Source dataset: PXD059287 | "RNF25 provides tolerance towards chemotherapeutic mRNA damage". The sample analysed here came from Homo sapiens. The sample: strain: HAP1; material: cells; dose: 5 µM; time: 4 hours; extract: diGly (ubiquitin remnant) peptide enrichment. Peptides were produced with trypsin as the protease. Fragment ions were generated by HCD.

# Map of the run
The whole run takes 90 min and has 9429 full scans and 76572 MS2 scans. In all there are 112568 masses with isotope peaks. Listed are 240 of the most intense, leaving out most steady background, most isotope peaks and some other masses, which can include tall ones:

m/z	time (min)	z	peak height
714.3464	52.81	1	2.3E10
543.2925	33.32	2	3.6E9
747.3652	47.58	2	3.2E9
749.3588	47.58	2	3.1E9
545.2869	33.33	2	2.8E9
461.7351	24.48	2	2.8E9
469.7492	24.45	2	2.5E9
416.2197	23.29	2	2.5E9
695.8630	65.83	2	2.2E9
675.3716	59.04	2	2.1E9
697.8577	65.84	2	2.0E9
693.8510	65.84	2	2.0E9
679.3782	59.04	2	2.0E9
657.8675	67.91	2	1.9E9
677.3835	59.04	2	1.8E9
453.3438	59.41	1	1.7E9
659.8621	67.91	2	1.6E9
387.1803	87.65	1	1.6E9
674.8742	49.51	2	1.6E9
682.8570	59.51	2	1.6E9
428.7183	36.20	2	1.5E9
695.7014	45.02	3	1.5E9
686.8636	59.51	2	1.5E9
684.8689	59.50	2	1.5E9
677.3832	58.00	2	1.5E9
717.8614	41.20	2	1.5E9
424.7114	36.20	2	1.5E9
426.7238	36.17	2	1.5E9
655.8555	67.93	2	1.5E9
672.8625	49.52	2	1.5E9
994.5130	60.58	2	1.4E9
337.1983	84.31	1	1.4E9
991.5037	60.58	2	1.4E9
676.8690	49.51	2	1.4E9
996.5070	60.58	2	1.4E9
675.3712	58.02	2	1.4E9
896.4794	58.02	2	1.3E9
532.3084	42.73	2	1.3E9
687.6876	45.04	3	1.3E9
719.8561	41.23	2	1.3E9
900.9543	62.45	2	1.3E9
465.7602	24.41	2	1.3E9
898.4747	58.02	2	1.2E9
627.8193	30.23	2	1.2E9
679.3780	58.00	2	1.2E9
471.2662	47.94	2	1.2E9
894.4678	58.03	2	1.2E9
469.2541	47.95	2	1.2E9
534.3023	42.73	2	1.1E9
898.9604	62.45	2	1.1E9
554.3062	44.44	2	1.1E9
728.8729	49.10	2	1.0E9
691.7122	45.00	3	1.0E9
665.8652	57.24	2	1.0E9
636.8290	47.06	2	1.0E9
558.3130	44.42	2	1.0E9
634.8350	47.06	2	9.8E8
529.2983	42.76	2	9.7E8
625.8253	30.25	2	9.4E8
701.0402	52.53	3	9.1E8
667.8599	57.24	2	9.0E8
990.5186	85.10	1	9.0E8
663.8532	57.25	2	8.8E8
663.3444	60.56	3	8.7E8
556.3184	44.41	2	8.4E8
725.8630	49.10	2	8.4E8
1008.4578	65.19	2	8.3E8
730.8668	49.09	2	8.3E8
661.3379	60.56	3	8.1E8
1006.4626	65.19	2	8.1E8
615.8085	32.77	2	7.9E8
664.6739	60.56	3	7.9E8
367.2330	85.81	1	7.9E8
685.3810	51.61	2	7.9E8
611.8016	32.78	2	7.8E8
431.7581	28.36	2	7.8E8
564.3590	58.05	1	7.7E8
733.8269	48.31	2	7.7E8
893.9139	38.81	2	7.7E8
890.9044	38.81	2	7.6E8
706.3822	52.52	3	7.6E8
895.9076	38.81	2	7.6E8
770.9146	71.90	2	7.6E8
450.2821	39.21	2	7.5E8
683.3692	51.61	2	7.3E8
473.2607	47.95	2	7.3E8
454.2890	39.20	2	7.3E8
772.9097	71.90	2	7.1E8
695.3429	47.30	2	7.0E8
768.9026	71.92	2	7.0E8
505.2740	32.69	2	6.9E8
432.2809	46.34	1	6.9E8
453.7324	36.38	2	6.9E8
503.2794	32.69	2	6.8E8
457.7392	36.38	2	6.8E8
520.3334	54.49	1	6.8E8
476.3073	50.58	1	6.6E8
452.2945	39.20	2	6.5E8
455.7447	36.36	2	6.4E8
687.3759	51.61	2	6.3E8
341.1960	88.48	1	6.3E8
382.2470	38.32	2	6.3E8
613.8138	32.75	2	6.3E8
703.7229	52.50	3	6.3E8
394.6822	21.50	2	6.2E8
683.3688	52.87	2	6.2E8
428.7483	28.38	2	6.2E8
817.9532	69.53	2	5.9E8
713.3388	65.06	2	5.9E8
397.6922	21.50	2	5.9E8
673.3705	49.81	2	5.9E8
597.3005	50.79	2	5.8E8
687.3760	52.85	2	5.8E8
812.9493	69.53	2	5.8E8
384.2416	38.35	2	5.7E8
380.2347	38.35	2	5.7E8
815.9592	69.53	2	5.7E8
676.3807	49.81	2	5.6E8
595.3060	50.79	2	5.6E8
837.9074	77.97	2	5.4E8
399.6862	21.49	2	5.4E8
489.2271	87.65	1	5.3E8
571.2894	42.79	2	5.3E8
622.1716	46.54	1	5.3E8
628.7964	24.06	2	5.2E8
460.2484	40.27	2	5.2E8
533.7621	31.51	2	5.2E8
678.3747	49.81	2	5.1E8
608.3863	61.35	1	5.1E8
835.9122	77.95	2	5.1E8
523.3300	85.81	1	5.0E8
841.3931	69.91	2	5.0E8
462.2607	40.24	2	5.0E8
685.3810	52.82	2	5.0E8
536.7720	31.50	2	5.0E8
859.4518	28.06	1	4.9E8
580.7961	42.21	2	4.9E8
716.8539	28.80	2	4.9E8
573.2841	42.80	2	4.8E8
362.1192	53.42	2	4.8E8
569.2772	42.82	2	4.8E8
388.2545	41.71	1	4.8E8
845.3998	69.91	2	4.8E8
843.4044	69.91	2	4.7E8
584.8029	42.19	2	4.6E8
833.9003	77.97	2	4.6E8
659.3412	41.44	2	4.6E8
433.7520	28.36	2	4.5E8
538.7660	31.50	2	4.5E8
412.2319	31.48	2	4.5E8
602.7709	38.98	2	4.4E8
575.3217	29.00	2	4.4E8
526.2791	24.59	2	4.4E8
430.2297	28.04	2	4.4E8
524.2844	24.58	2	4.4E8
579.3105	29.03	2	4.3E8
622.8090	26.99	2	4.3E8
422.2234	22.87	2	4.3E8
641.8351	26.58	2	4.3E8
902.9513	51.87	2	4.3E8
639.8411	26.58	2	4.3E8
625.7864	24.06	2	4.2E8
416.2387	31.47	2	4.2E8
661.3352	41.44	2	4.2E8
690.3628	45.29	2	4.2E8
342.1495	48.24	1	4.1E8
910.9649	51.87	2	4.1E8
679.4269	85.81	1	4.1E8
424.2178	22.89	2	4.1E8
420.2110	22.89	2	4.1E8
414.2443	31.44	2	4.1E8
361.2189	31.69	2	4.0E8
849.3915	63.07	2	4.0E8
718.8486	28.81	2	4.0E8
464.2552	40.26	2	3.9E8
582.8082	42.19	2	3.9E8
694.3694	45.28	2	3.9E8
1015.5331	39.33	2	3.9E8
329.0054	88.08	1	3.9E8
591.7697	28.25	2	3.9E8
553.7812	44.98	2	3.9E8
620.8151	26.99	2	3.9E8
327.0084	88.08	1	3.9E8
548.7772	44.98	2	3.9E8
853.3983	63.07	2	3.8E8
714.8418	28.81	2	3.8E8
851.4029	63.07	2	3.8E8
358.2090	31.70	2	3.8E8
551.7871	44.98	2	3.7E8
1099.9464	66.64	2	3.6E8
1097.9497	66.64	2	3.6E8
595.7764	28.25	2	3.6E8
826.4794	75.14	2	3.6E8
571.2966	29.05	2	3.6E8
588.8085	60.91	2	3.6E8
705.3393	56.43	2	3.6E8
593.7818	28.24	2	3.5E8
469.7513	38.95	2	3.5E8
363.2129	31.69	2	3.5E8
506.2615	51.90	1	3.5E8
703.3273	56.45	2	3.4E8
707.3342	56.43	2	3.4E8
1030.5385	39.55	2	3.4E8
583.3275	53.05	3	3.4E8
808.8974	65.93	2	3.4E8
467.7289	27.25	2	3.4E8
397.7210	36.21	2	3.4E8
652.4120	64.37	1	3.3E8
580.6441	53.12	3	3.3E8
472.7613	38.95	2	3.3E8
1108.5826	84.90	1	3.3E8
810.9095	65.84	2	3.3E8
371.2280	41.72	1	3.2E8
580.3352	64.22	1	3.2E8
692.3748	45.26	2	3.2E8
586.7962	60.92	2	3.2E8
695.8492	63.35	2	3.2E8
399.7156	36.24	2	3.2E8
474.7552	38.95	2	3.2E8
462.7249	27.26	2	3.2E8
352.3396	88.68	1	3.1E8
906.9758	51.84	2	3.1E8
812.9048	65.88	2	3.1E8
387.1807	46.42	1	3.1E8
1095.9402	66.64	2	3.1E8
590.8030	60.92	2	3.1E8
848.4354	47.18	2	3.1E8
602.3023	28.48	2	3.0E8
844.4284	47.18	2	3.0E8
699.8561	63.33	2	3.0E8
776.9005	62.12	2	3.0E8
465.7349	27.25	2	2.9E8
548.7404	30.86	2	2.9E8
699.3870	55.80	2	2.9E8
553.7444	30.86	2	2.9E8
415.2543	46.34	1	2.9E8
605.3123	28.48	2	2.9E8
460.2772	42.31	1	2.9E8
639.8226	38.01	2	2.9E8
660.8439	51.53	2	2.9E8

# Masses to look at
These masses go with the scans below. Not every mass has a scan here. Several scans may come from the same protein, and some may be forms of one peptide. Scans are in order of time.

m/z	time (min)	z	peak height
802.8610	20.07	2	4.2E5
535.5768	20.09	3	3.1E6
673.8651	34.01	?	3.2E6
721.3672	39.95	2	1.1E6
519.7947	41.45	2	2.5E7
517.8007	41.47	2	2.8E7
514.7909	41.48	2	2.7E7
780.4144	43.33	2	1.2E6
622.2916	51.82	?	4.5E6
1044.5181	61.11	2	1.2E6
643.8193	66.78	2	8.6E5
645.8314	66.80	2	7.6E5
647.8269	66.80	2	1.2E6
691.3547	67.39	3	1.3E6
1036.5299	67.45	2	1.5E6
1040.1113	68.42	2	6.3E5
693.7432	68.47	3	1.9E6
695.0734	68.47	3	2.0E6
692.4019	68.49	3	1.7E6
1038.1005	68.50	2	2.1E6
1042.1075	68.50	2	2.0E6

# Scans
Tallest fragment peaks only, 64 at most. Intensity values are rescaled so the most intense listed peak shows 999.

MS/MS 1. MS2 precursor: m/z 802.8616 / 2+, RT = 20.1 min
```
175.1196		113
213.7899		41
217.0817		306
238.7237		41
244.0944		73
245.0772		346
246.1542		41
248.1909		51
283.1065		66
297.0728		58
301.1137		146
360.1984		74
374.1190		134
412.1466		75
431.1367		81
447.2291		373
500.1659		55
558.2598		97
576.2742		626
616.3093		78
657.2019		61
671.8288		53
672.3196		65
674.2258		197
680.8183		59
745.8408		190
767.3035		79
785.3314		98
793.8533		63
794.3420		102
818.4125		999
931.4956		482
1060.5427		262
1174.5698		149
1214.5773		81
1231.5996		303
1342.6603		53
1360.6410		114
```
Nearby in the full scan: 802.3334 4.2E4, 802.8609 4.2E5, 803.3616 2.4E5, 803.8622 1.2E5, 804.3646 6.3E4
Peak identities: [(175.1196, "y1"), (217.0817, "a2"), (244.0944, "int NE"), (245.0772, "b2"), (246.1542, "y2"), (301.1137, "int EGN"), (360.1984, "y3"), (374.1190, "b3"), (431.1367, "b4"), (447.2291, "y4"), (558.2598, "y5-18"), (576.2742, "y5"), (616.3093, "y10^2"), (657.2019, "b6-17"), (671.8288, "y11-18^2"), (672.3196, "y11-17^2"), (674.2258, "b6"), (680.8183, "y11^2"), (793.8533, "precursor-18^2"), (794.3420, "precursor-17^2"), (818.4125, "y6"), (931.4956, "y7"), (1060.5427, "y8"), (1174.5698, "y9"), (1214.5773, "y10-17"), (1231.5996, "y10"), (1360.6410, "y11")]
Interpretation: DEEGNEIK(gg)ESNAR (high, 99%)
Protein: RNA polymerase-associated protein LEO1 (LEO1, Q8WVC0)

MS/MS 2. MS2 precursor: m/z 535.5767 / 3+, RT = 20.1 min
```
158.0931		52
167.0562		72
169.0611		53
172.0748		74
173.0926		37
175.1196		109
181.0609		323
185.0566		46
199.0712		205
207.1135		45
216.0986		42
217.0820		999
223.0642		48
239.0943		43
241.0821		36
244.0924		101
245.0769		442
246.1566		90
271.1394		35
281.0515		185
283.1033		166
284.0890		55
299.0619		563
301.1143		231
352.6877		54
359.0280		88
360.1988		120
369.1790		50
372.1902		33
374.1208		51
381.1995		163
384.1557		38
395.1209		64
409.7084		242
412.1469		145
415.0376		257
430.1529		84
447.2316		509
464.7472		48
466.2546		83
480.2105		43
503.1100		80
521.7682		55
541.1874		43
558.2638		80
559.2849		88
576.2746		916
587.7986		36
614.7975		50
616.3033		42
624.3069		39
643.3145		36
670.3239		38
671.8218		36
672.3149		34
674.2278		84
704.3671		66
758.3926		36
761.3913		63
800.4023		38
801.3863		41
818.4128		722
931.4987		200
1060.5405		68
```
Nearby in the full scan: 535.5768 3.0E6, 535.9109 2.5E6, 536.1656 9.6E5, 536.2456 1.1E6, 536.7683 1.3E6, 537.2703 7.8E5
Same neutral mass as scan 1, at another charge and at about the same time. Recurring here: that scan's y2, y3, y4, y5, y6, y7, y8 and y10^2.
Peak identities: [(158.0931, "y1-17"), (175.1196, "y1"), (216.0986, "int NE-28"), (217.0820, "a2"), (244.0924, "int NE"), (245.0769, "b2"), (246.1566, "y2"), (283.1033, "int EGN-18"), (301.1143, "int EGN"), (360.1988, "y3"), (372.1902, "int K(gg)E"), (374.1208, "b3"), (409.7084, "y6^2"), (447.2316, "y4"), (466.2546, "y7^2"), (521.7682, "y8-18^2"), (558.2638, "y5-18"), (576.2746, "y5"), (587.7986, "y9^2"), (616.3033, "y10^2"), (671.8218, "y11-18^2"), (672.3149, "y11-17^2"), (674.2278, "b6"), (800.4023, "y6-18"), (801.3863, "y6-17"), (818.4128, "y6"), (931.4987, "y7"), (1060.5405, "y8")]
Interpretation: DEEGNEIK(gg)ESNAR (high, 99%)
Protein: RNA polymerase-associated protein LEO1 (LEO1, Q8WVC0)

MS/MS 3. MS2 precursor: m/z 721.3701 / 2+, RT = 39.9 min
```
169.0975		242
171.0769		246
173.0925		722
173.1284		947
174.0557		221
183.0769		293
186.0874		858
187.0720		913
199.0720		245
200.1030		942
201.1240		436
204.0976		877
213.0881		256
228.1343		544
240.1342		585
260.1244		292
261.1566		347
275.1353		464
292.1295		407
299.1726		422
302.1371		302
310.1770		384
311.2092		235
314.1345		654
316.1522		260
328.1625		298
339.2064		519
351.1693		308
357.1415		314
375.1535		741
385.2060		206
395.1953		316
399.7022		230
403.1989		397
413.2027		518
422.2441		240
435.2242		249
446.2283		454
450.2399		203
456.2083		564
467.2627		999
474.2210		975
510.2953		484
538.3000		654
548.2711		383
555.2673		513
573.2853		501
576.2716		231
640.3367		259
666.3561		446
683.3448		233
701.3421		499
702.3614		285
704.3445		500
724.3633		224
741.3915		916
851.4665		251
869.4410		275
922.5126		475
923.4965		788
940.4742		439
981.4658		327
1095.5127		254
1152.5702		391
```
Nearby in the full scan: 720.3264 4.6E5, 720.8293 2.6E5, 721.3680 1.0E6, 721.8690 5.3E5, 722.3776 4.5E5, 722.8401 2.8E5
Peak identities: [(173.0925, "b2"), (186.0874, "y2-18"), (187.0720, "y2-17"), (204.0976, "y2"), (240.1342, "int PAA"), (260.1244, "b3"), (275.1353, "y3"), (299.1726, "int AVQ"), (302.1371, "int SDV"), (328.1625, "int QAQ"), (339.2064, "int PAAV"), (357.1415, "b4-18"), (375.1535, "b4"), (403.1989, "y4"), (446.2283, "a5"), (456.2083, "b5-18"), (467.2627, "int PAAVQ"), (474.2210, "b5"), (538.3000, "int PAAVQA"), (573.2853, "b6"), (683.3448, "b7-18"), (701.3421, "b7"), (724.3633, "y8-17"), (741.3915, "y8"), (869.4410, "b9"), (940.4742, "b10")]
Interpretation: TASDVVQPAAVQAQG (high, 99%)
Protein: Protein LSM14 homolog B (LSM14B, Q9BX40)

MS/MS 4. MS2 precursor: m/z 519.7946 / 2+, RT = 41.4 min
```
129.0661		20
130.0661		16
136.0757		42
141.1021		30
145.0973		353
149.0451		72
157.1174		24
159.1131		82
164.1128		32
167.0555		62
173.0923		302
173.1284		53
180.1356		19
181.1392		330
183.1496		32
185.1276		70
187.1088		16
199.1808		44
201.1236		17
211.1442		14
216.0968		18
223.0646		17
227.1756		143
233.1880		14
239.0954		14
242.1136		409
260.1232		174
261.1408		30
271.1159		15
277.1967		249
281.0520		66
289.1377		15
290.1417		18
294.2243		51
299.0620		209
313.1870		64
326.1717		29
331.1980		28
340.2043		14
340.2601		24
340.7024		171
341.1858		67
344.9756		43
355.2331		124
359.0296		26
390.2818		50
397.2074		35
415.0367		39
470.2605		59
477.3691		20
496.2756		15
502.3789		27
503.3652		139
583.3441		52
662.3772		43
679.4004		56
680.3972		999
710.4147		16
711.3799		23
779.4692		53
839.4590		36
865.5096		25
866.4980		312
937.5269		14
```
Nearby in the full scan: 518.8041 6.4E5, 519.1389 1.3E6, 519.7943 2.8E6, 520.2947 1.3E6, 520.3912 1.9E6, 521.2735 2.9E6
Peak identities: [(145.0973, "a2"), (159.1131, "int SV-28"), (173.0923, "b2"), (183.1496, "int PL-28"), (185.1276, "y1"), (187.1088, "int SV"), (211.1442, "int PL"), (242.1136, "b3-18"), (260.1232, "b3"), (326.1717, "int PLD"), (340.7024, "y6^2"), (341.1858, "b4-18"), (355.2331, "y3"), (397.2074, "int PLDA"), (470.2605, "y4"), (496.2756, "int PLDAV"), (583.3441, "y5"), (680.3972, "y6"), (779.4692, "y7"), (866.4980, "y8"), (937.5269, "y9")]
Interpretation: TASVPLDAVR(+10) (high, 99%)
Protein: Large ribosomal subunit protein mL38 (MRPL38, Q96DV4)

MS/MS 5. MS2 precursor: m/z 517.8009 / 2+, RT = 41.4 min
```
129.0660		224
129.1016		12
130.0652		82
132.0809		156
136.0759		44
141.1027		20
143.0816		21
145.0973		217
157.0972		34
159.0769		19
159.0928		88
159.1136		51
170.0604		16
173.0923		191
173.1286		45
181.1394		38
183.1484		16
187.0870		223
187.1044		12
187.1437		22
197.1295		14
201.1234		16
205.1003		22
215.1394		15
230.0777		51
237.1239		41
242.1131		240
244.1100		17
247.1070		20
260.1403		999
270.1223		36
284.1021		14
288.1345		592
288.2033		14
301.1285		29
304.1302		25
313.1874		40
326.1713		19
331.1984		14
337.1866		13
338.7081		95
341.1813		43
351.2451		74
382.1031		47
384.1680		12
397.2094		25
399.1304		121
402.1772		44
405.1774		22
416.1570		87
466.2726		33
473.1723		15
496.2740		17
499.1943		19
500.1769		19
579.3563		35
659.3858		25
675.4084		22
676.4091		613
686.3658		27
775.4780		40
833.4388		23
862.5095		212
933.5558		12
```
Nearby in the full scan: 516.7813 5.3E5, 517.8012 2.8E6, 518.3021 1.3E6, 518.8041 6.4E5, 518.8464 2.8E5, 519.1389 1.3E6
Relative to scan 4, this peptide measures about 3.99 Da lighter. The peaks in common include that scan's b2. Shifted by that mass: scan 4's y1 to 181.1394, y3 to 351.2451, y4 to 466.2726, y5 to 579.3563, y6 to 676.4091.
Peak identities: [(145.0973, "a2"), (173.0923, "b2"), (181.1394, "y1"), (242.1131, "b3-18"), (326.1713, "int PLD"), (338.7081, "y6^2"), (341.1813, "b4-18"), (351.2451, "y3"), (397.2094, "int PLDA"), (466.2726, "y4"), (496.2740, "int PLDAV"), (579.3563, "y5"), (659.3858, "y6-17"), (676.4091, "y6"), (775.4780, "y7"), (862.5095, "y8"), (933.5558, "y9")]
Interpretation: TASVPLDAVR(+6) (high, 99%)
Protein: Large ribosomal subunit protein mL38 (MRPL38, Q96DV4)

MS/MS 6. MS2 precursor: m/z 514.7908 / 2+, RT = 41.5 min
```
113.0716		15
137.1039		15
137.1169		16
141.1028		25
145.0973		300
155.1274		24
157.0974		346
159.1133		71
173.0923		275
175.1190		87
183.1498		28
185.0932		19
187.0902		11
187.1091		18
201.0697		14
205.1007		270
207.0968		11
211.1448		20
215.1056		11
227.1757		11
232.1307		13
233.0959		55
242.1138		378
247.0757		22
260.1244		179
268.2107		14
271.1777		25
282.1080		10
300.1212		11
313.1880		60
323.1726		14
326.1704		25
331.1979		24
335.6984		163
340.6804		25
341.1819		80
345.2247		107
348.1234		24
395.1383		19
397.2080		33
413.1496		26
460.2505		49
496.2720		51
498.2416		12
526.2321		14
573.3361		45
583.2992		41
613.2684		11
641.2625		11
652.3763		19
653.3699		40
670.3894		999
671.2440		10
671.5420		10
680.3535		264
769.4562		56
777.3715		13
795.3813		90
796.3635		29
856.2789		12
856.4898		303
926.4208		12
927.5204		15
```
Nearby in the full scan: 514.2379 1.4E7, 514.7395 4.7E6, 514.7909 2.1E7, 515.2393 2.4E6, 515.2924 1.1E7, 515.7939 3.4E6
Compared with scan 5, this peptide measures about 6.02 Da lighter. Recurring here: scan 5's b2. Shifted by that mass: scan 5's y1 to 175.1190, y3 to 345.2247, y4 to 460.2505, y5 to 573.3361, y6 to 670.3894.
Peak identities: [(145.0973, "a2"), (159.1133, "int SV-28"), (173.0923, "b2"), (175.1190, "y1"), (183.1498, "int PL-28"), (187.1091, "int SV"), (211.1448, "int PL"), (232.1307, "a3"), (242.1138, "b3-18"), (260.1244, "b3"), (326.1704, "int PLD"), (335.6984, "y6^2"), (341.1819, "b4-18"), (345.2247, "y3"), (397.2080, "int PLDA"), (460.2505, "y4"), (573.3361, "y5"), (652.3763, "y6-18"), (670.3894, "y6"), (769.4562, "y7"), (856.4898, "y8"), (927.5204, "y9")]
Interpretation: TASVPLDAVR (high, 99%)
Protein: Large ribosomal subunit protein mL38 (MRPL38, Q96DV4)

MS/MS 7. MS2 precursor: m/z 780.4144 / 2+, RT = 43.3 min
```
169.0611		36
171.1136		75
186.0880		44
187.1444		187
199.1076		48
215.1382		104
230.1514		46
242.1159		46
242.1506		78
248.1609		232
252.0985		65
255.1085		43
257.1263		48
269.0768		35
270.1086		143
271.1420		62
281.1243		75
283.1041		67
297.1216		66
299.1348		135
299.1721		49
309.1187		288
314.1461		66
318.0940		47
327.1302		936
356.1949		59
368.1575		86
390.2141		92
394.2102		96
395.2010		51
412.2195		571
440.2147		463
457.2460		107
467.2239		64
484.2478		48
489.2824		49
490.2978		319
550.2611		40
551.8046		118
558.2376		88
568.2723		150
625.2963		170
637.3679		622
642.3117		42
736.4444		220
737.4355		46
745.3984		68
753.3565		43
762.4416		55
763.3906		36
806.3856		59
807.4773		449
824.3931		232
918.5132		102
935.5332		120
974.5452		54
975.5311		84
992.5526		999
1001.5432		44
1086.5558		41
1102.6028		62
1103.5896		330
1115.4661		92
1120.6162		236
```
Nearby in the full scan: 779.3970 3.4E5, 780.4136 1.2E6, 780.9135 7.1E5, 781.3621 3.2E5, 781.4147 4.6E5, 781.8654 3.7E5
Peak identities: [(169.0611, "b2"), (171.1136, "int GL"), (186.0880, "int QG"), (230.1514, "y2-18"), (242.1159, "a3"), (242.1506, "int LQ"), (248.1609, "y2"), (252.0985, "b3-18"), (257.1263, "int GQA"), (270.1086, "b3"), (299.1348, "a4"), (299.1721, "int GLQ"), (309.1187, "b4-18"), (314.1461, "int QGQ"), (327.1302, "b4"), (356.1949, "int GLQG"), (390.2141, "int FK(gg)"), (412.2195, "a5"), (440.2147, "b5"), (489.2824, "int VFK(gg)"), (490.2978, "y3"), (550.2611, "b6-18"), (551.8046, "y9-18^2"), (568.2723, "b6"), (625.2963, "b7"), (637.3679, "y4"), (736.4444, "y5"), (753.3565, "b8"), (806.3856, "b9-18"), (807.4773, "y6"), (824.3931, "b9"), (918.5132, "y7-17"), (935.5332, "y7"), (974.5452, "y8-18"), (975.5311, "y8-17"), (992.5526, "y8"), (1102.6028, "y9-18"), (1103.5896, "y9-17"), (1120.6162, "y9")]
Interpretation: (pyro)-QGTGLQGQAVFK(gg)TK (high, 99%)
Protein: RNA polymerase-associated protein LEO1 (LEO1, Q8WVC0)

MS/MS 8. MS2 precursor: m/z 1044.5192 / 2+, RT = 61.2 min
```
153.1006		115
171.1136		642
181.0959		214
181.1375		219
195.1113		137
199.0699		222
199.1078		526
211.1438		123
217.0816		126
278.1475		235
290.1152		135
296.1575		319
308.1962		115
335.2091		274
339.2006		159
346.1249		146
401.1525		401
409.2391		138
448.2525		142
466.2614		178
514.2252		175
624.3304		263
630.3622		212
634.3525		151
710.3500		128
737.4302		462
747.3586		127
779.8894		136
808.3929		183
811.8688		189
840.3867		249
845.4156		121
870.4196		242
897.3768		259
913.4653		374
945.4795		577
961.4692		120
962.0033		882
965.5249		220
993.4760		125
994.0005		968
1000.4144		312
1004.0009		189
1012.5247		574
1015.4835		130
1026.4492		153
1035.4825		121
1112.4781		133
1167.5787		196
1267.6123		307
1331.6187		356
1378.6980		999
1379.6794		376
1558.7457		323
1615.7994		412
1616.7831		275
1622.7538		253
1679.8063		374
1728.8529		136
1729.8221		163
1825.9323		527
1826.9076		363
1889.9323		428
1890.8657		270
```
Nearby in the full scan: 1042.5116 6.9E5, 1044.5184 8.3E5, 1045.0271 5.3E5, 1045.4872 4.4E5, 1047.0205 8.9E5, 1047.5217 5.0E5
Peak identities: [(171.1136, "a2"), (181.0959, "b2-18"), (181.1375, "y1"), (195.1113, "int PP"), (199.1078, "b2"), (211.1438, "int PL"), (278.1475, "b3-18"), (296.1575, "b3"), (308.1962, "int PPL"), (409.2391, "b4"), (448.2525, "b5-18"), (466.2614, "b5"), (624.3304, "y5"), (710.3500, "b7"), (737.4302, "y6"), (808.3929, "y15-64^2"), (840.3867, "y15^2"), (913.4653, "y17-64^2"), (945.4795, "y17^2"), (965.5249, "y8"), (994.0005, "y18^2"), (1167.5787, "y10"), (1378.6980, "y12"), (1615.7994, "y15-64"), (1622.7538, "y14"), (1679.8063, "y15"), (1825.9323, "y17-64"), (1889.9323, "y17"), (1890.8657, "b18-17")]
Interpretation: TPPLGPM(ox)PNSDIDLSNLER(+6) (high, 98%)
Protein: Large ribosomal subunit protein mL38 (MRPL38, Q96DV4)

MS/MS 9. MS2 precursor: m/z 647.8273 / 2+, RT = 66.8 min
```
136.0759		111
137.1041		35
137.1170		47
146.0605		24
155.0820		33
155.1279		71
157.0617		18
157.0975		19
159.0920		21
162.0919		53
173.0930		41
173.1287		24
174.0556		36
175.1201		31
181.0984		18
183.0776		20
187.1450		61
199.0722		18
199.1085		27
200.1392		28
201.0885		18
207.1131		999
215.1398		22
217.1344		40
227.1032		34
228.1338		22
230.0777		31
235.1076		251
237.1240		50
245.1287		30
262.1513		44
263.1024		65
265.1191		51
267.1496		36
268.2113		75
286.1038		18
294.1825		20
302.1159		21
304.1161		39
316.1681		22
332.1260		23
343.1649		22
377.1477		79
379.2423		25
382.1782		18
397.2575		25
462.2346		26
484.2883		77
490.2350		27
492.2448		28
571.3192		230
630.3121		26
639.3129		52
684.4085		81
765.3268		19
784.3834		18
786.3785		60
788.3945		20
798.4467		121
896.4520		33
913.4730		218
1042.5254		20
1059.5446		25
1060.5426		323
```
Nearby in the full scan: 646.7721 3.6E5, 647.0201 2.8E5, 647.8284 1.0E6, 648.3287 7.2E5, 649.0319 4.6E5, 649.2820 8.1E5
Peak identities: [(137.1170, "y1-18"), (155.1279, "y1"), (200.1392, "int NI-28"), (207.1131, "a2"), (228.1338, "int NI"), (230.0777, "int DN"), (235.1076, "b2"), (263.1024, "int FD"), (268.2113, "y2"), (286.1038, "int SSE-18"), (304.1161, "int SSE"), (343.1649, "int DNI"), (377.1477, "int FDN"), (379.2423, "y3-18"), (382.1782, "b3"), (397.2575, "y3"), (484.2883, "y4"), (571.3192, "y5"), (639.3129, "precursor-17^2"), (684.4085, "y6"), (798.4467, "y7"), (896.4520, "y8-17"), (913.4730, "y8"), (1042.5254, "y9-18"), (1060.5426, "y9")]
Interpretation: SFFDNISSELK(+8) (high, 99%)
Protein: Protein LSM14 homolog B (LSM14B, Q9BX40)

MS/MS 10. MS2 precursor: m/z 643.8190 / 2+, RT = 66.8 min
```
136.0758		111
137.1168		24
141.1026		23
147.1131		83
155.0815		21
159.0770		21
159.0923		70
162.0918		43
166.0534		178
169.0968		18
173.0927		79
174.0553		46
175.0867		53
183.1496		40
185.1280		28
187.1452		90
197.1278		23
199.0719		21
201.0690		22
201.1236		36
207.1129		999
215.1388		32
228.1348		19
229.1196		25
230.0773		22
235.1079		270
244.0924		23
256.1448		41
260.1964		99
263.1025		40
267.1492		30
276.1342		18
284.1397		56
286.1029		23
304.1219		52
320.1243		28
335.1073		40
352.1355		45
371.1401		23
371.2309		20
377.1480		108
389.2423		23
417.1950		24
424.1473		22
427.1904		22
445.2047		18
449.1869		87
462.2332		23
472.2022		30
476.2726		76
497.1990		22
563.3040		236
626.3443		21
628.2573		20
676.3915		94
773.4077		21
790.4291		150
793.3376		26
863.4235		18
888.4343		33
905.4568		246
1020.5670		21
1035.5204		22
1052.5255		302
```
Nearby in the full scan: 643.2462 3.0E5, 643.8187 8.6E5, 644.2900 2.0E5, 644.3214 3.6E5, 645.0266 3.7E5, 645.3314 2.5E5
Against scan 9, this peptide measures about 8.02 Da lighter. Shared peaks include that scan's b2. Moved by the same mass: scan 9's y1 to 147.1131, y2 to 260.1964, y3 to 389.2423, y4 to 476.2726, y5 to 563.3040.
Peak identities: [(147.1131, "y1"), (201.1236, "int IS"), (207.1129, "a2"), (228.1348, "int NI"), (230.0773, "int DN"), (235.1079, "b2"), (260.1964, "y2"), (263.1025, "int FD"), (371.2309, "y3-18"), (377.1480, "int FDN"), (389.2423, "y3"), (417.1950, "int ISSE"), (476.2726, "y4"), (497.1990, "b4"), (563.3040, "y5"), (676.3915, "y6"), (773.4077, "y7-17"), (790.4291, "y7"), (888.4343, "y8-17"), (905.4568, "y8"), (1052.5255, "y9")]
Interpretation: SFFDNISSELK (high, 99%)
Protein: Protein LSM14 homolog B (LSM14B, Q9BX40)

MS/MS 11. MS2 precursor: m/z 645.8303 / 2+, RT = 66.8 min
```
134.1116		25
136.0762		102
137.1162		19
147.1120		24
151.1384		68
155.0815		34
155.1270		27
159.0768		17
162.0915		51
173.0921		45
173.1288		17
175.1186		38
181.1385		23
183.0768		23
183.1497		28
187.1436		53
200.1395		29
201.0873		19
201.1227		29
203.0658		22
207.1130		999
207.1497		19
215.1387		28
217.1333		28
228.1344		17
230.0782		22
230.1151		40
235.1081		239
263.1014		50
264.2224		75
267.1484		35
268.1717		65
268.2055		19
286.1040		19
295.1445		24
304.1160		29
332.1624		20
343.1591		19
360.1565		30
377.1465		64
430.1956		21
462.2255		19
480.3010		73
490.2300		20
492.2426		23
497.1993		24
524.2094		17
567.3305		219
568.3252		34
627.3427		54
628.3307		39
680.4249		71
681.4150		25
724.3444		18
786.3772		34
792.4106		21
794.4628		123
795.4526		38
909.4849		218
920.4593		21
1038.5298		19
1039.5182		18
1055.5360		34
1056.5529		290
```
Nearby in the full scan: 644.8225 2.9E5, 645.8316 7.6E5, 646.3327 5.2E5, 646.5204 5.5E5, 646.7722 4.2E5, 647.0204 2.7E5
Compared with scan 10, this peptide measures about 4.02 Da heavier. Recurring here: that scan's b2 and b4. Shifted by that mass: that scan's y1 to 151.1384, y2 to 264.2224, y4 to 480.3010, y5 to 567.3305, y7 to 794.4628.
Peak identities: [(134.1116, "y1-17"), (151.1384, "y1"), (173.1288, "int IS-28"), (200.1395, "int NI-28"), (201.1227, "int IS"), (207.1130, "a2"), (228.1344, "int NI"), (230.0782, "int DN"), (235.1081, "b2"), (263.1014, "int FD"), (264.2224, "y2"), (267.1484, "int FF-28"), (286.1040, "int SSE-18"), (295.1445, "int FF"), (304.1160, "int SSE"), (377.1465, "int FDN"), (430.1956, "int DNIS"), (480.3010, "y4"), (490.2300, "int FDNI"), (497.1993, "b4"), (567.3305, "y5"), (794.4628, "y7"), (909.4849, "y8"), (1039.5182, "y9-17"), (1056.5529, "y9")]
Interpretation: SFFDNISSELK(+4) (high, 99%)
Protein: Protein LSM14 homolog B (LSM14B, Q9BX40)

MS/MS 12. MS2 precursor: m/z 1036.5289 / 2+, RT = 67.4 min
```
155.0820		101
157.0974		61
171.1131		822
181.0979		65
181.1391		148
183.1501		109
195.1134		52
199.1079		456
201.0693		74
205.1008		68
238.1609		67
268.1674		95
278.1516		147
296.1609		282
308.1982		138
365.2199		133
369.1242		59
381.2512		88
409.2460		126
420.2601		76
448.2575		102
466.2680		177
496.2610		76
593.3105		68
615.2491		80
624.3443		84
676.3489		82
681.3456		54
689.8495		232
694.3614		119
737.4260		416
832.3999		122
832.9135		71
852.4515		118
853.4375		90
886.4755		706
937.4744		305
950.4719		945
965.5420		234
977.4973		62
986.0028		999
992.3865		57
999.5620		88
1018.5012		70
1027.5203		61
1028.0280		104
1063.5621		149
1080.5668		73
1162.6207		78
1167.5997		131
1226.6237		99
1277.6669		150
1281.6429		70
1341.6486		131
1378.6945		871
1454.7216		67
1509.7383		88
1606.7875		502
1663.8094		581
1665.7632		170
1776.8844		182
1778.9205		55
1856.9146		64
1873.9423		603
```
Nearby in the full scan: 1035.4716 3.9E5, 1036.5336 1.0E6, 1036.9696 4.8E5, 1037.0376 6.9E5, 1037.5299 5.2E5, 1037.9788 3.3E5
Relative to scan 8, this peptide measures about 15.98 Da lighter. Recurring here: that scan's b4, b5, y1, y5, y6, y8, y10 and y12. Shifted by that mass, divided by the ion's charge: that scan's b7 to 694.3614, y14 to 1606.7875, y15 to 1663.8094, y15^2 to 832.3999, y17 to 1873.9423.
Peak identities: [(155.0820, "int GP"), (171.1131, "a2"), (181.0979, "b2-18"), (181.1391, "y1"), (195.1134, "int PP"), (199.1079, "b2"), (268.1674, "a3"), (278.1516, "b3-18"), (296.1609, "b3"), (308.1982, "int PPL"), (365.2199, "int PPLG"), (381.2512, "a4"), (409.2460, "b4"), (448.2575, "b5-18"), (466.2680, "b5"), (496.2610, "int PLGPM"), (593.3105, "int PPLGPM"), (624.3443, "y5"), (676.3489, "b7-18"), (681.3456, "y12-17^2"), (689.8495, "y12^2"), (694.3614, "b7"), (737.4260, "y6"), (832.3999, "y15^2"), (852.4515, "y7"), (937.4744, "y17^2"), (965.5420, "y8"), (977.4973, "y18-17^2"), (986.0028, "y18^2"), (1027.5203, "precursor-18^2"), (1028.0280, "precursor-18^2 13C"), (1080.5668, "y9"), (1167.5997, "y10"), (1281.6429, "y11"), (1378.6945, "y12"), (1509.7383, "y13"), (1606.7875, "y14"), (1663.8094, "y15"), (1776.8844, "y16"), (1856.9146, "y17-17"), (1873.9423, "y17")]
Interpretation: TPPLGPMPNSDIDLSNLER(+6) (high, 99%)
Protein: Large ribosomal subunit protein mL38 (MRPL38, Q96DV4)

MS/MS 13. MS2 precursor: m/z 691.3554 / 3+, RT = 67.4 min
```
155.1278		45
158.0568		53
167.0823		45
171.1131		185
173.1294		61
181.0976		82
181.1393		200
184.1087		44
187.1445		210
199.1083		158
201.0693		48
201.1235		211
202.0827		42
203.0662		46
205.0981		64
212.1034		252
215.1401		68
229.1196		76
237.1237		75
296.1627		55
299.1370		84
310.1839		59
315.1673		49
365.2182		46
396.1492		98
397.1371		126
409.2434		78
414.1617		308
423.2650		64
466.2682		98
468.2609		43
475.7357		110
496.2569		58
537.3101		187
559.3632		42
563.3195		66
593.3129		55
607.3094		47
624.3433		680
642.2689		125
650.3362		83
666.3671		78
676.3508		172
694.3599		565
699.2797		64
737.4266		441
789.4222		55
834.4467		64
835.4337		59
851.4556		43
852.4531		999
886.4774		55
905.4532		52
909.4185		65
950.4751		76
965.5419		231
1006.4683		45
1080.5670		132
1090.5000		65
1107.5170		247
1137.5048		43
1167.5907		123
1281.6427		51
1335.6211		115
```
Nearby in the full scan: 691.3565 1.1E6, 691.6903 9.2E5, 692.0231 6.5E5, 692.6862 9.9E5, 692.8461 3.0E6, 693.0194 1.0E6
The same neutral mass as scan 12, in a different charge state and at about the same time. Shared peaks include that scan's y1, y5, y6, y7, y8, y9, y10 and y11.
Peak identities: [(171.1131, "a2"), (173.1294, "int LS-28"), (181.0976, "b2-18"), (181.1393, "y1"), (184.1087, "int PN-28"), (199.1083, "b2"), (201.1235, "int LS"), (202.0827, "int NS"), (203.0662, "int SD"), (212.1034, "int PN"), (229.1196, "int DI"), (296.1627, "b3"), (299.1370, "int PNS"), (310.1839, "y2"), (315.1673, "int LSN"), (365.2182, "int PPLG"), (409.2434, "b4"), (414.1617, "int PNSD"), (423.2650, "y3"), (466.2682, "b5"), (496.2569, "int PLGPM"), (537.3101, "y4"), (563.3195, "b6"), (593.3129, "int PPLGPM"), (607.3094, "y5-17"), (624.3433, "y5"), (666.3671, "a7"), (676.3508, "b7-18"), (694.3599, "b7"), (737.4266, "y6"), (834.4467, "y7-18"), (835.4337, "y7-17"), (852.4531, "y7"), (905.4532, "b9"), (965.5419, "y8"), (1080.5670, "y9"), (1090.5000, "b11-17"), (1107.5170, "b11"), (1167.5907, "y10"), (1281.6427, "y11"), (1335.6211, "b13")]
Interpretation: TPPLGPMPNSDIDLSNLER(+6) (high, 98%)
Protein: Large ribosomal subunit protein mL38 (MRPL38, Q96DV4)

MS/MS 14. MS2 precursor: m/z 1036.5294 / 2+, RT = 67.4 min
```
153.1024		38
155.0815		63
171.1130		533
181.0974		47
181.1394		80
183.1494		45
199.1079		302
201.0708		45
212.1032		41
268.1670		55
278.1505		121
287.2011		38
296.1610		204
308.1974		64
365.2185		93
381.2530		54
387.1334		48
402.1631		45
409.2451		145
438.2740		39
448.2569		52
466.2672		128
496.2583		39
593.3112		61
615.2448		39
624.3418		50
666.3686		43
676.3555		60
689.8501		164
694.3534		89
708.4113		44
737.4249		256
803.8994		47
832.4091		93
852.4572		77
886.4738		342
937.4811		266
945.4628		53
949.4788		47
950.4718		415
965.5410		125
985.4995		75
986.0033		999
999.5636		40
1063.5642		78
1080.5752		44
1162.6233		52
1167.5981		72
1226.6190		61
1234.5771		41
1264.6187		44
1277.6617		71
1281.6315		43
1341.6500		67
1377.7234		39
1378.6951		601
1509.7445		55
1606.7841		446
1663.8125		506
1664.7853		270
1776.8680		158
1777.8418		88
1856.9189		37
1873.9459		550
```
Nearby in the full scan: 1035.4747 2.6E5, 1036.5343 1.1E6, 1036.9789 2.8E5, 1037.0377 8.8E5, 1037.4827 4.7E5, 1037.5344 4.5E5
The same neutral mass as scan 13, in a different charge state and at about the same time. Shared peaks include that scan's y1, y5, y6, y7, y8, y9, y10 and y11.
Peak identities: [(155.0815, "int GP"), (171.1130, "a2"), (181.0974, "b2-18"), (181.1394, "y1"), (199.1079, "b2"), (212.1032, "int PN"), (268.1670, "a3"), (278.1505, "b3-18"), (296.1610, "b3"), (308.1974, "int PPL"), (365.2185, "int PPLG"), (381.2530, "a4"), (409.2451, "b4"), (438.2740, "a5"), (448.2569, "b5-18"), (466.2672, "b5"), (496.2583, "int PLGPM"), (593.3112, "int PPLGPM"), (624.3418, "y5"), (666.3686, "a7"), (676.3555, "b7-18"), (689.8501, "y12^2"), (694.3534, "b7"), (737.4249, "y6"), (803.8994, "y14^2"), (832.4091, "y15^2"), (852.4572, "y7"), (937.4811, "y17^2"), (965.5410, "y8"), (986.0033, "y18^2"), (1080.5752, "y9"), (1167.5981, "y10"), (1264.6187, "y11-17"), (1281.6315, "y11"), (1378.6951, "y12"), (1509.7445, "y13"), (1606.7841, "y14"), (1663.8125, "y15"), (1856.9189, "y17-17"), (1873.9459, "y17")]
Interpretation: TPPLGPMPNSDIDLSNLER(+6) (high, 99%)
Protein: Large ribosomal subunit protein mL38 (MRPL38, Q96DV4)

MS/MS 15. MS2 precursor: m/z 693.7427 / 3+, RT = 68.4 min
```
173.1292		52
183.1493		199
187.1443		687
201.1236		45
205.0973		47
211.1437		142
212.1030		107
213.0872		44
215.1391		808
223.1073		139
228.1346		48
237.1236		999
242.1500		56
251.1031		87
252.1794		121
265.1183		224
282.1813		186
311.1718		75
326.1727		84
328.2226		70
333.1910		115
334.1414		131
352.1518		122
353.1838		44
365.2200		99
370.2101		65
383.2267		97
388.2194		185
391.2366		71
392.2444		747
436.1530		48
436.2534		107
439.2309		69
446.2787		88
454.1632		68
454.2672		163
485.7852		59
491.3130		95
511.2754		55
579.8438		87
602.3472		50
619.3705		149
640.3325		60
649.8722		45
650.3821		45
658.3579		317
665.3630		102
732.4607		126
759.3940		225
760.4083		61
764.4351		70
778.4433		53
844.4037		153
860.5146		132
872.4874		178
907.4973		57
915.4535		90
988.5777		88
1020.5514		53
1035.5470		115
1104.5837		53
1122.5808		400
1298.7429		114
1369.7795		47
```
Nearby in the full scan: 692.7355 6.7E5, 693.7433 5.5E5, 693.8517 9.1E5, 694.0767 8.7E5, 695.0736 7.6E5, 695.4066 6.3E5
Peak identities: [(187.1443, "a2"), (215.1391, "b2"), (282.1813, "int PLA"), (311.1718, "int PNV"), (328.2226, "b3"), (370.2101, "int QQI"), (383.2267, "int PLAT"), (392.2444, "y4"), (439.2309, "int PNVQ"), (454.2672, "int PLATA"), (485.7852, "y9-18^2"), (491.3130, "y5"), (602.3472, "y6-17"), (619.3705, "y6"), (649.8722, "y12^2"), (732.4607, "y7"), (860.5146, "y8"), (988.5777, "y9"), (1298.7429, "y12"), (1369.7795, "y13")]
Interpretation: TIIPLATAPNVQQIQVPGSK(+4) (high, 99%)
Protein: Protein lin-54 homolog (LIN54, Q6MZP7)

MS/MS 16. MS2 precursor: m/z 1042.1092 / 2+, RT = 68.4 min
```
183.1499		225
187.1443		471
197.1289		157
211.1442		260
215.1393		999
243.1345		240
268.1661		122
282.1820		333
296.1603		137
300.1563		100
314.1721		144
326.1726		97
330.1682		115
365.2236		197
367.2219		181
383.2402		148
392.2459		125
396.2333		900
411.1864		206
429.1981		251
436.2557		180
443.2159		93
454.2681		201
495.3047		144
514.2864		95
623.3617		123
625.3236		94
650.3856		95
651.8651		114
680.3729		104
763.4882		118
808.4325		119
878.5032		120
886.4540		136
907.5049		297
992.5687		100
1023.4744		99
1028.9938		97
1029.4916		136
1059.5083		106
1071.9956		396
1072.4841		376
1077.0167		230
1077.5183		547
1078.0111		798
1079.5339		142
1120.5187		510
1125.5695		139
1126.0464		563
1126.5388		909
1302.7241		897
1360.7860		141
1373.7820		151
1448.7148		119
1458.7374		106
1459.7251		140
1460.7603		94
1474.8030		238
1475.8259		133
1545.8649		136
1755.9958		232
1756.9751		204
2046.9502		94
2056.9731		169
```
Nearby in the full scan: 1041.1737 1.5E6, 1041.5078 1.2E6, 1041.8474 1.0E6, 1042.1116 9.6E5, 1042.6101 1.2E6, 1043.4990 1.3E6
Relative to scan 15, this peptide measures about 4.00 Da heavier. Shared peaks include that scan's b2. Shifted by that mass, divided by the ion's charge: that scan's y4 to 396.2333, y5 to 495.3047, y6 to 623.3617, y12 to 1302.7241, y12^2 to 651.8651.
Peak identities: [(187.1443, "a2"), (197.1289, "b2-18"), (215.1393, "b2"), (282.1820, "int PLA"), (396.2333, "y4"), (454.2681, "int PLATA"), (495.3047, "y5"), (623.3617, "y6"), (651.8651, "y12^2"), (680.3729, "int PNVQQI"), (878.5032, "y17^2"), (992.5687, "b10"), (1302.7241, "y12"), (1373.7820, "y13"), (1474.8030, "y14"), (1545.8649, "y15"), (1755.9958, "y17")]
Interpretation: TIIPLATAPNVQQIQVPGSK(+8) (high, 99%)
Protein: Protein lin-54 homolog (LIN54, Q6MZP7)

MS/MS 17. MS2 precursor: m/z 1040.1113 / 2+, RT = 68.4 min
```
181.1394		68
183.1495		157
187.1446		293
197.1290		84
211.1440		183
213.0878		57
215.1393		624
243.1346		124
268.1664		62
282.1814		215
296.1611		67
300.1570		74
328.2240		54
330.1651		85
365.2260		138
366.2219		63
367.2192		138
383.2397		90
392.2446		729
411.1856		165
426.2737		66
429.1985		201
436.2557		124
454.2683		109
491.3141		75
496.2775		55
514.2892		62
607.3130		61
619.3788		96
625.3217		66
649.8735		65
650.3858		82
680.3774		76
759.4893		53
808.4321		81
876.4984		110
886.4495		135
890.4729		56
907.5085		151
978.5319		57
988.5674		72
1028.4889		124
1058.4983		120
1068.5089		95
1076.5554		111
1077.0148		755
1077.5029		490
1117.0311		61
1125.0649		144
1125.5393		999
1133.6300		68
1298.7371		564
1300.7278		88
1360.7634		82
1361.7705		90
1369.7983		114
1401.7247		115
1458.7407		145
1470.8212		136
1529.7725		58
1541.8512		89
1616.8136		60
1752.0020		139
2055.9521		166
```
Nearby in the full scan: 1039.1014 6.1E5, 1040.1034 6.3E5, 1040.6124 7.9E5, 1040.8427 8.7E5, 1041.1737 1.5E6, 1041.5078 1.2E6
The same neutral mass as scan 15, at another charge and at about the same time. Shared peaks include that scan's b2, b3, y4, y5, y6, y9, y12 and y12^2.
Peak identities: [(187.1446, "a2"), (197.1290, "b2-18"), (215.1393, "b2"), (282.1814, "int PLA"), (328.2240, "b3"), (392.2446, "y4"), (454.2683, "int PLATA"), (491.3141, "y5"), (619.3788, "y6"), (649.8735, "y12^2"), (680.3774, "int PNVQQI"), (876.4984, "y17^2"), (988.5674, "y9"), (1298.7371, "y12"), (1470.8212, "y14"), (1541.8512, "y15"), (1752.0020, "y17")]
Interpretation: TIIPLATAPNVQQIQVPGSK(+4) (high, 99%)
Protein: Protein lin-54 homolog (LIN54, Q6MZP7)

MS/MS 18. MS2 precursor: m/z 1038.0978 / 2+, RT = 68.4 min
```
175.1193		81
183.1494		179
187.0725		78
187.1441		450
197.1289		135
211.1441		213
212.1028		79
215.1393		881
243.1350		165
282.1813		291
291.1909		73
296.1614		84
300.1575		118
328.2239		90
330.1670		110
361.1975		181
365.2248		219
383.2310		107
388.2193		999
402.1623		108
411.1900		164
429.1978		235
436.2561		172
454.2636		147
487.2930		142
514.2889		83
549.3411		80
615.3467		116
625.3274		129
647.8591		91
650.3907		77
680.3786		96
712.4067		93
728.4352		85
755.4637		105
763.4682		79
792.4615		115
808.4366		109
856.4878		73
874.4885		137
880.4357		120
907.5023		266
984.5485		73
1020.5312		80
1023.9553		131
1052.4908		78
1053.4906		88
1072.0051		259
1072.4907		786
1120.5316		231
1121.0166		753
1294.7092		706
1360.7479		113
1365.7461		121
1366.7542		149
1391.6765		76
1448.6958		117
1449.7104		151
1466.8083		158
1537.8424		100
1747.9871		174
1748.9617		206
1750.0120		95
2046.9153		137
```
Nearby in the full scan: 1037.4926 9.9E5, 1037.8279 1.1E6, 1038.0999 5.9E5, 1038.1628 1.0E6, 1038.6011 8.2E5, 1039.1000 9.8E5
Against scan 15, this peptide measures about 4.03 Da lighter. The peaks in common include that scan's b2 and b3. Moved by the same mass: that scan's y4 to 388.2193, y5 to 487.2930, y6 to 615.3467, y7 to 728.4352, y8 to 856.4878.
Peak identities: [(187.1441, "a2"), (197.1289, "b2-18"), (215.1393, "b2"), (282.1813, "int PLA"), (328.2239, "b3"), (383.2310, "int PLAT"), (388.2193, "y4"), (454.2636, "int PLATA"), (487.2930, "y5"), (615.3467, "y6"), (647.8591, "y12^2"), (728.4352, "y7"), (763.4682, "b8-18"), (856.4878, "y8"), (874.4885, "y17^2"), (984.5485, "y9"), (1294.7092, "y12"), (1365.7461, "y13"), (1366.7542, "y13 13C"), (1466.8083, "y14"), (1537.8424, "y15"), (1747.9871, "y17")]
Interpretation: TIIPLATAPNVQQIQVPGSK (high, 99%)
Protein: Protein lin-54 homolog (LIN54, Q6MZP7)

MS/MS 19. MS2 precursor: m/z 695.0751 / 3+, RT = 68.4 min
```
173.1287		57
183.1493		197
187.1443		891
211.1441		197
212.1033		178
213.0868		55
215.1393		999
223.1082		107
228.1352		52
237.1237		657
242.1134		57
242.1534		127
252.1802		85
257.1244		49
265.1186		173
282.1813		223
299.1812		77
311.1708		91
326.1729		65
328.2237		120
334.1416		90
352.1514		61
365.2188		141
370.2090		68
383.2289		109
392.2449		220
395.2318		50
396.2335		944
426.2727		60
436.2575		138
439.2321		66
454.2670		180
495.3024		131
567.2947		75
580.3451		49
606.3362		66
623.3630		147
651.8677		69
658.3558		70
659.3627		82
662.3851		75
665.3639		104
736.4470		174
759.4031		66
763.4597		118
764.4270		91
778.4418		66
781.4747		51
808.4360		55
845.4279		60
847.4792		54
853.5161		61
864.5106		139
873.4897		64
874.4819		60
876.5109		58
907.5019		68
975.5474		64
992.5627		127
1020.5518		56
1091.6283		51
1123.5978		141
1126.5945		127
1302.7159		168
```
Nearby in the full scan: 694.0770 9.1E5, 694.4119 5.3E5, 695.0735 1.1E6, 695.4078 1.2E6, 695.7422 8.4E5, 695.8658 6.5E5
Same neutral mass as scan 16, at another charge and at about the same time. Shared peaks include that scan's b2, y4, y5, y6, y12 and y12^2.
Peak identities: [(183.1493, "int IP-28"), (187.1443, "a2"), (211.1441, "int IP"), (212.1033, "int PN"), (215.1393, "b2"), (228.1352, "int VQ"), (242.1134, "int PGS"), (257.1244, "int QQ"), (282.1813, "int PLA"), (299.1812, "y3"), (311.1708, "int PNV"), (328.2237, "b3"), (370.2090, "int QQI"), (383.2289, "int PLAT"), (396.2335, "y4"), (439.2321, "int PNVQ"), (454.2670, "int PLATA"), (495.3024, "y5"), (606.3362, "y6-17"), (623.3630, "y6"), (651.8677, "y12^2"), (736.4470, "y7"), (764.4270, "y15-18^2"), (781.4747, "b8"), (847.4792, "y8-17"), (864.5106, "y8"), (975.5474, "b10-17"), (1302.7159, "y12")]
Interpretation: TIIPLATAPNVQQIQVPGSK(+8) (high, 99%)
Protein: Protein lin-54 homolog (LIN54, Q6MZP7)

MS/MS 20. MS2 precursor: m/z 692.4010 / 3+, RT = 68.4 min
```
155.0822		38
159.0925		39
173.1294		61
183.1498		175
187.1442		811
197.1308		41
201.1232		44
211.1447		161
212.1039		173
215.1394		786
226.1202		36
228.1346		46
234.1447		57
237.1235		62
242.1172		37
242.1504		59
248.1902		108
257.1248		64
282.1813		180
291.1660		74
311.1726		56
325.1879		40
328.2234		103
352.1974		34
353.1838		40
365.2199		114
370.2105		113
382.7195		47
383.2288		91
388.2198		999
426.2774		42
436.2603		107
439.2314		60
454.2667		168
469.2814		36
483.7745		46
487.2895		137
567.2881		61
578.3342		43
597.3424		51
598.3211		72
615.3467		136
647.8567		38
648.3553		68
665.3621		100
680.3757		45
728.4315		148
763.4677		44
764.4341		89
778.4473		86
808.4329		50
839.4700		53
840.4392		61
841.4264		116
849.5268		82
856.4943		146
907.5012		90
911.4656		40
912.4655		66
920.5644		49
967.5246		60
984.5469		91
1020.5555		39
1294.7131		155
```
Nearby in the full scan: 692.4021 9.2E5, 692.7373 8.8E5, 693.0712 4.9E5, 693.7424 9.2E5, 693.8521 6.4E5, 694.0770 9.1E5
Same neutral mass as scan 18, at another charge and at about the same time. Shared peaks include that scan's y4, y5, y6, y7, y8, y9, y12 and y12^2.
Peak identities: [(155.0822, "int PG"), (183.1498, "int IP-28"), (187.1442, "a2"), (197.1308, "b2-18"), (211.1447, "int IP"), (212.1039, "int PN"), (215.1394, "b2"), (228.1346, "int VQ"), (234.1447, "y2"), (242.1504, "int QI"), (257.1248, "int QQ"), (282.1813, "int PLA"), (291.1660, "y3"), (311.1726, "int PNV"), (325.1879, "int QVP"), (328.2234, "b3"), (370.2105, "y4-18"), (383.2288, "int PLAT"), (388.2198, "y4"), (439.2314, "int PNVQ"), (454.2667, "int PLATA"), (469.2814, "y5-18"), (483.7745, "y9-18^2"), (487.2895, "y5"), (567.2881, "int PNVQQ"), (597.3424, "y6-18"), (598.3211, "y6-17"), (615.3467, "y6"), (647.8567, "y12^2"), (680.3757, "int PNVQQI"), (728.4315, "y7"), (763.4677, "b8-18"), (839.4700, "y8-17"), (856.4943, "y8"), (967.5246, "y9-17"), (984.5469, "y9"), (1294.7131, "y12")]
Interpretation: TIIPLATAPNVQQIQVPGSK (high, 99%)
Protein: Protein lin-54 homolog (LIN54, Q6MZP7)

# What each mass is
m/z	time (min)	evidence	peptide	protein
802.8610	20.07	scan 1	DEEGNEIK(gg)ESNAR	LEO1
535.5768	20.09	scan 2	DEEGNEIK(gg)ESNAR	LEO1
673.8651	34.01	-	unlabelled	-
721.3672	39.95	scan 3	TASDVVQPAAVQAQG	LSM14B
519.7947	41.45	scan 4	TASVPLDAVR(+10)	MRPL38
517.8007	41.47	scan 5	TASVPLDAVR(+6)	MRPL38
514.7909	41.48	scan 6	TASVPLDAVR	MRPL38
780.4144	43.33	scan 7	(pyro)-QGTGLQGQAVFK(gg)TK	LEO1
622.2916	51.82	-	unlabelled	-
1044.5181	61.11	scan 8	TPPLGPM(ox)PNSDIDLSNLER(+6)	MRPL38
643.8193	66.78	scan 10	SFFDNISSELK	LSM14B
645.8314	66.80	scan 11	SFFDNISSELK(+4)	LSM14B
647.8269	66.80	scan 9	SFFDNISSELK(+8)	LSM14B
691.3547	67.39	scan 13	TPPLGPMPNSDIDLSNLER(+6)	MRPL38
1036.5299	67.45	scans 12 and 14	TPPLGPMPNSDIDLSNLER(+6)	MRPL38
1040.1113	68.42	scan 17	TIIPLATAPNVQQIQVPGSK(+4)	LIN54
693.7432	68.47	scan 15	TIIPLATAPNVQQIQVPGSK(+4)	LIN54
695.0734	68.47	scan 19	TIIPLATAPNVQQIQVPGSK(+8)	LIN54
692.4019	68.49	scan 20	TIIPLATAPNVQQIQVPGSK	LIN54
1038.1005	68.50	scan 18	TIIPLATAPNVQQIQVPGSK	LIN54
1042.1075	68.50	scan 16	TIIPLATAPNVQQIQVPGSK(+8)	LIN54

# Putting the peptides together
- Scans 1, 2 and 7: 2 peptides of RNA polymerase-associated protein LEO1 (LEO1, Q8WVC0). These scans cover residues 427-439 and 475-488 of its 666 residues.
- Scans 3, 9, 10 and 11: 2 peptides of Protein LSM14 homolog B (LSM14B, Q9BX40). These scans cover residues 196-210 and 317-327 of its 385 residues.
- Scans 4, 5, 6, 8, 12, 13 and 14: 2 peptides of Large ribosomal subunit protein mL38 (MRPL38, Q96DV4). These scans cover residues 29-47 and 127-136 of its 380 residues.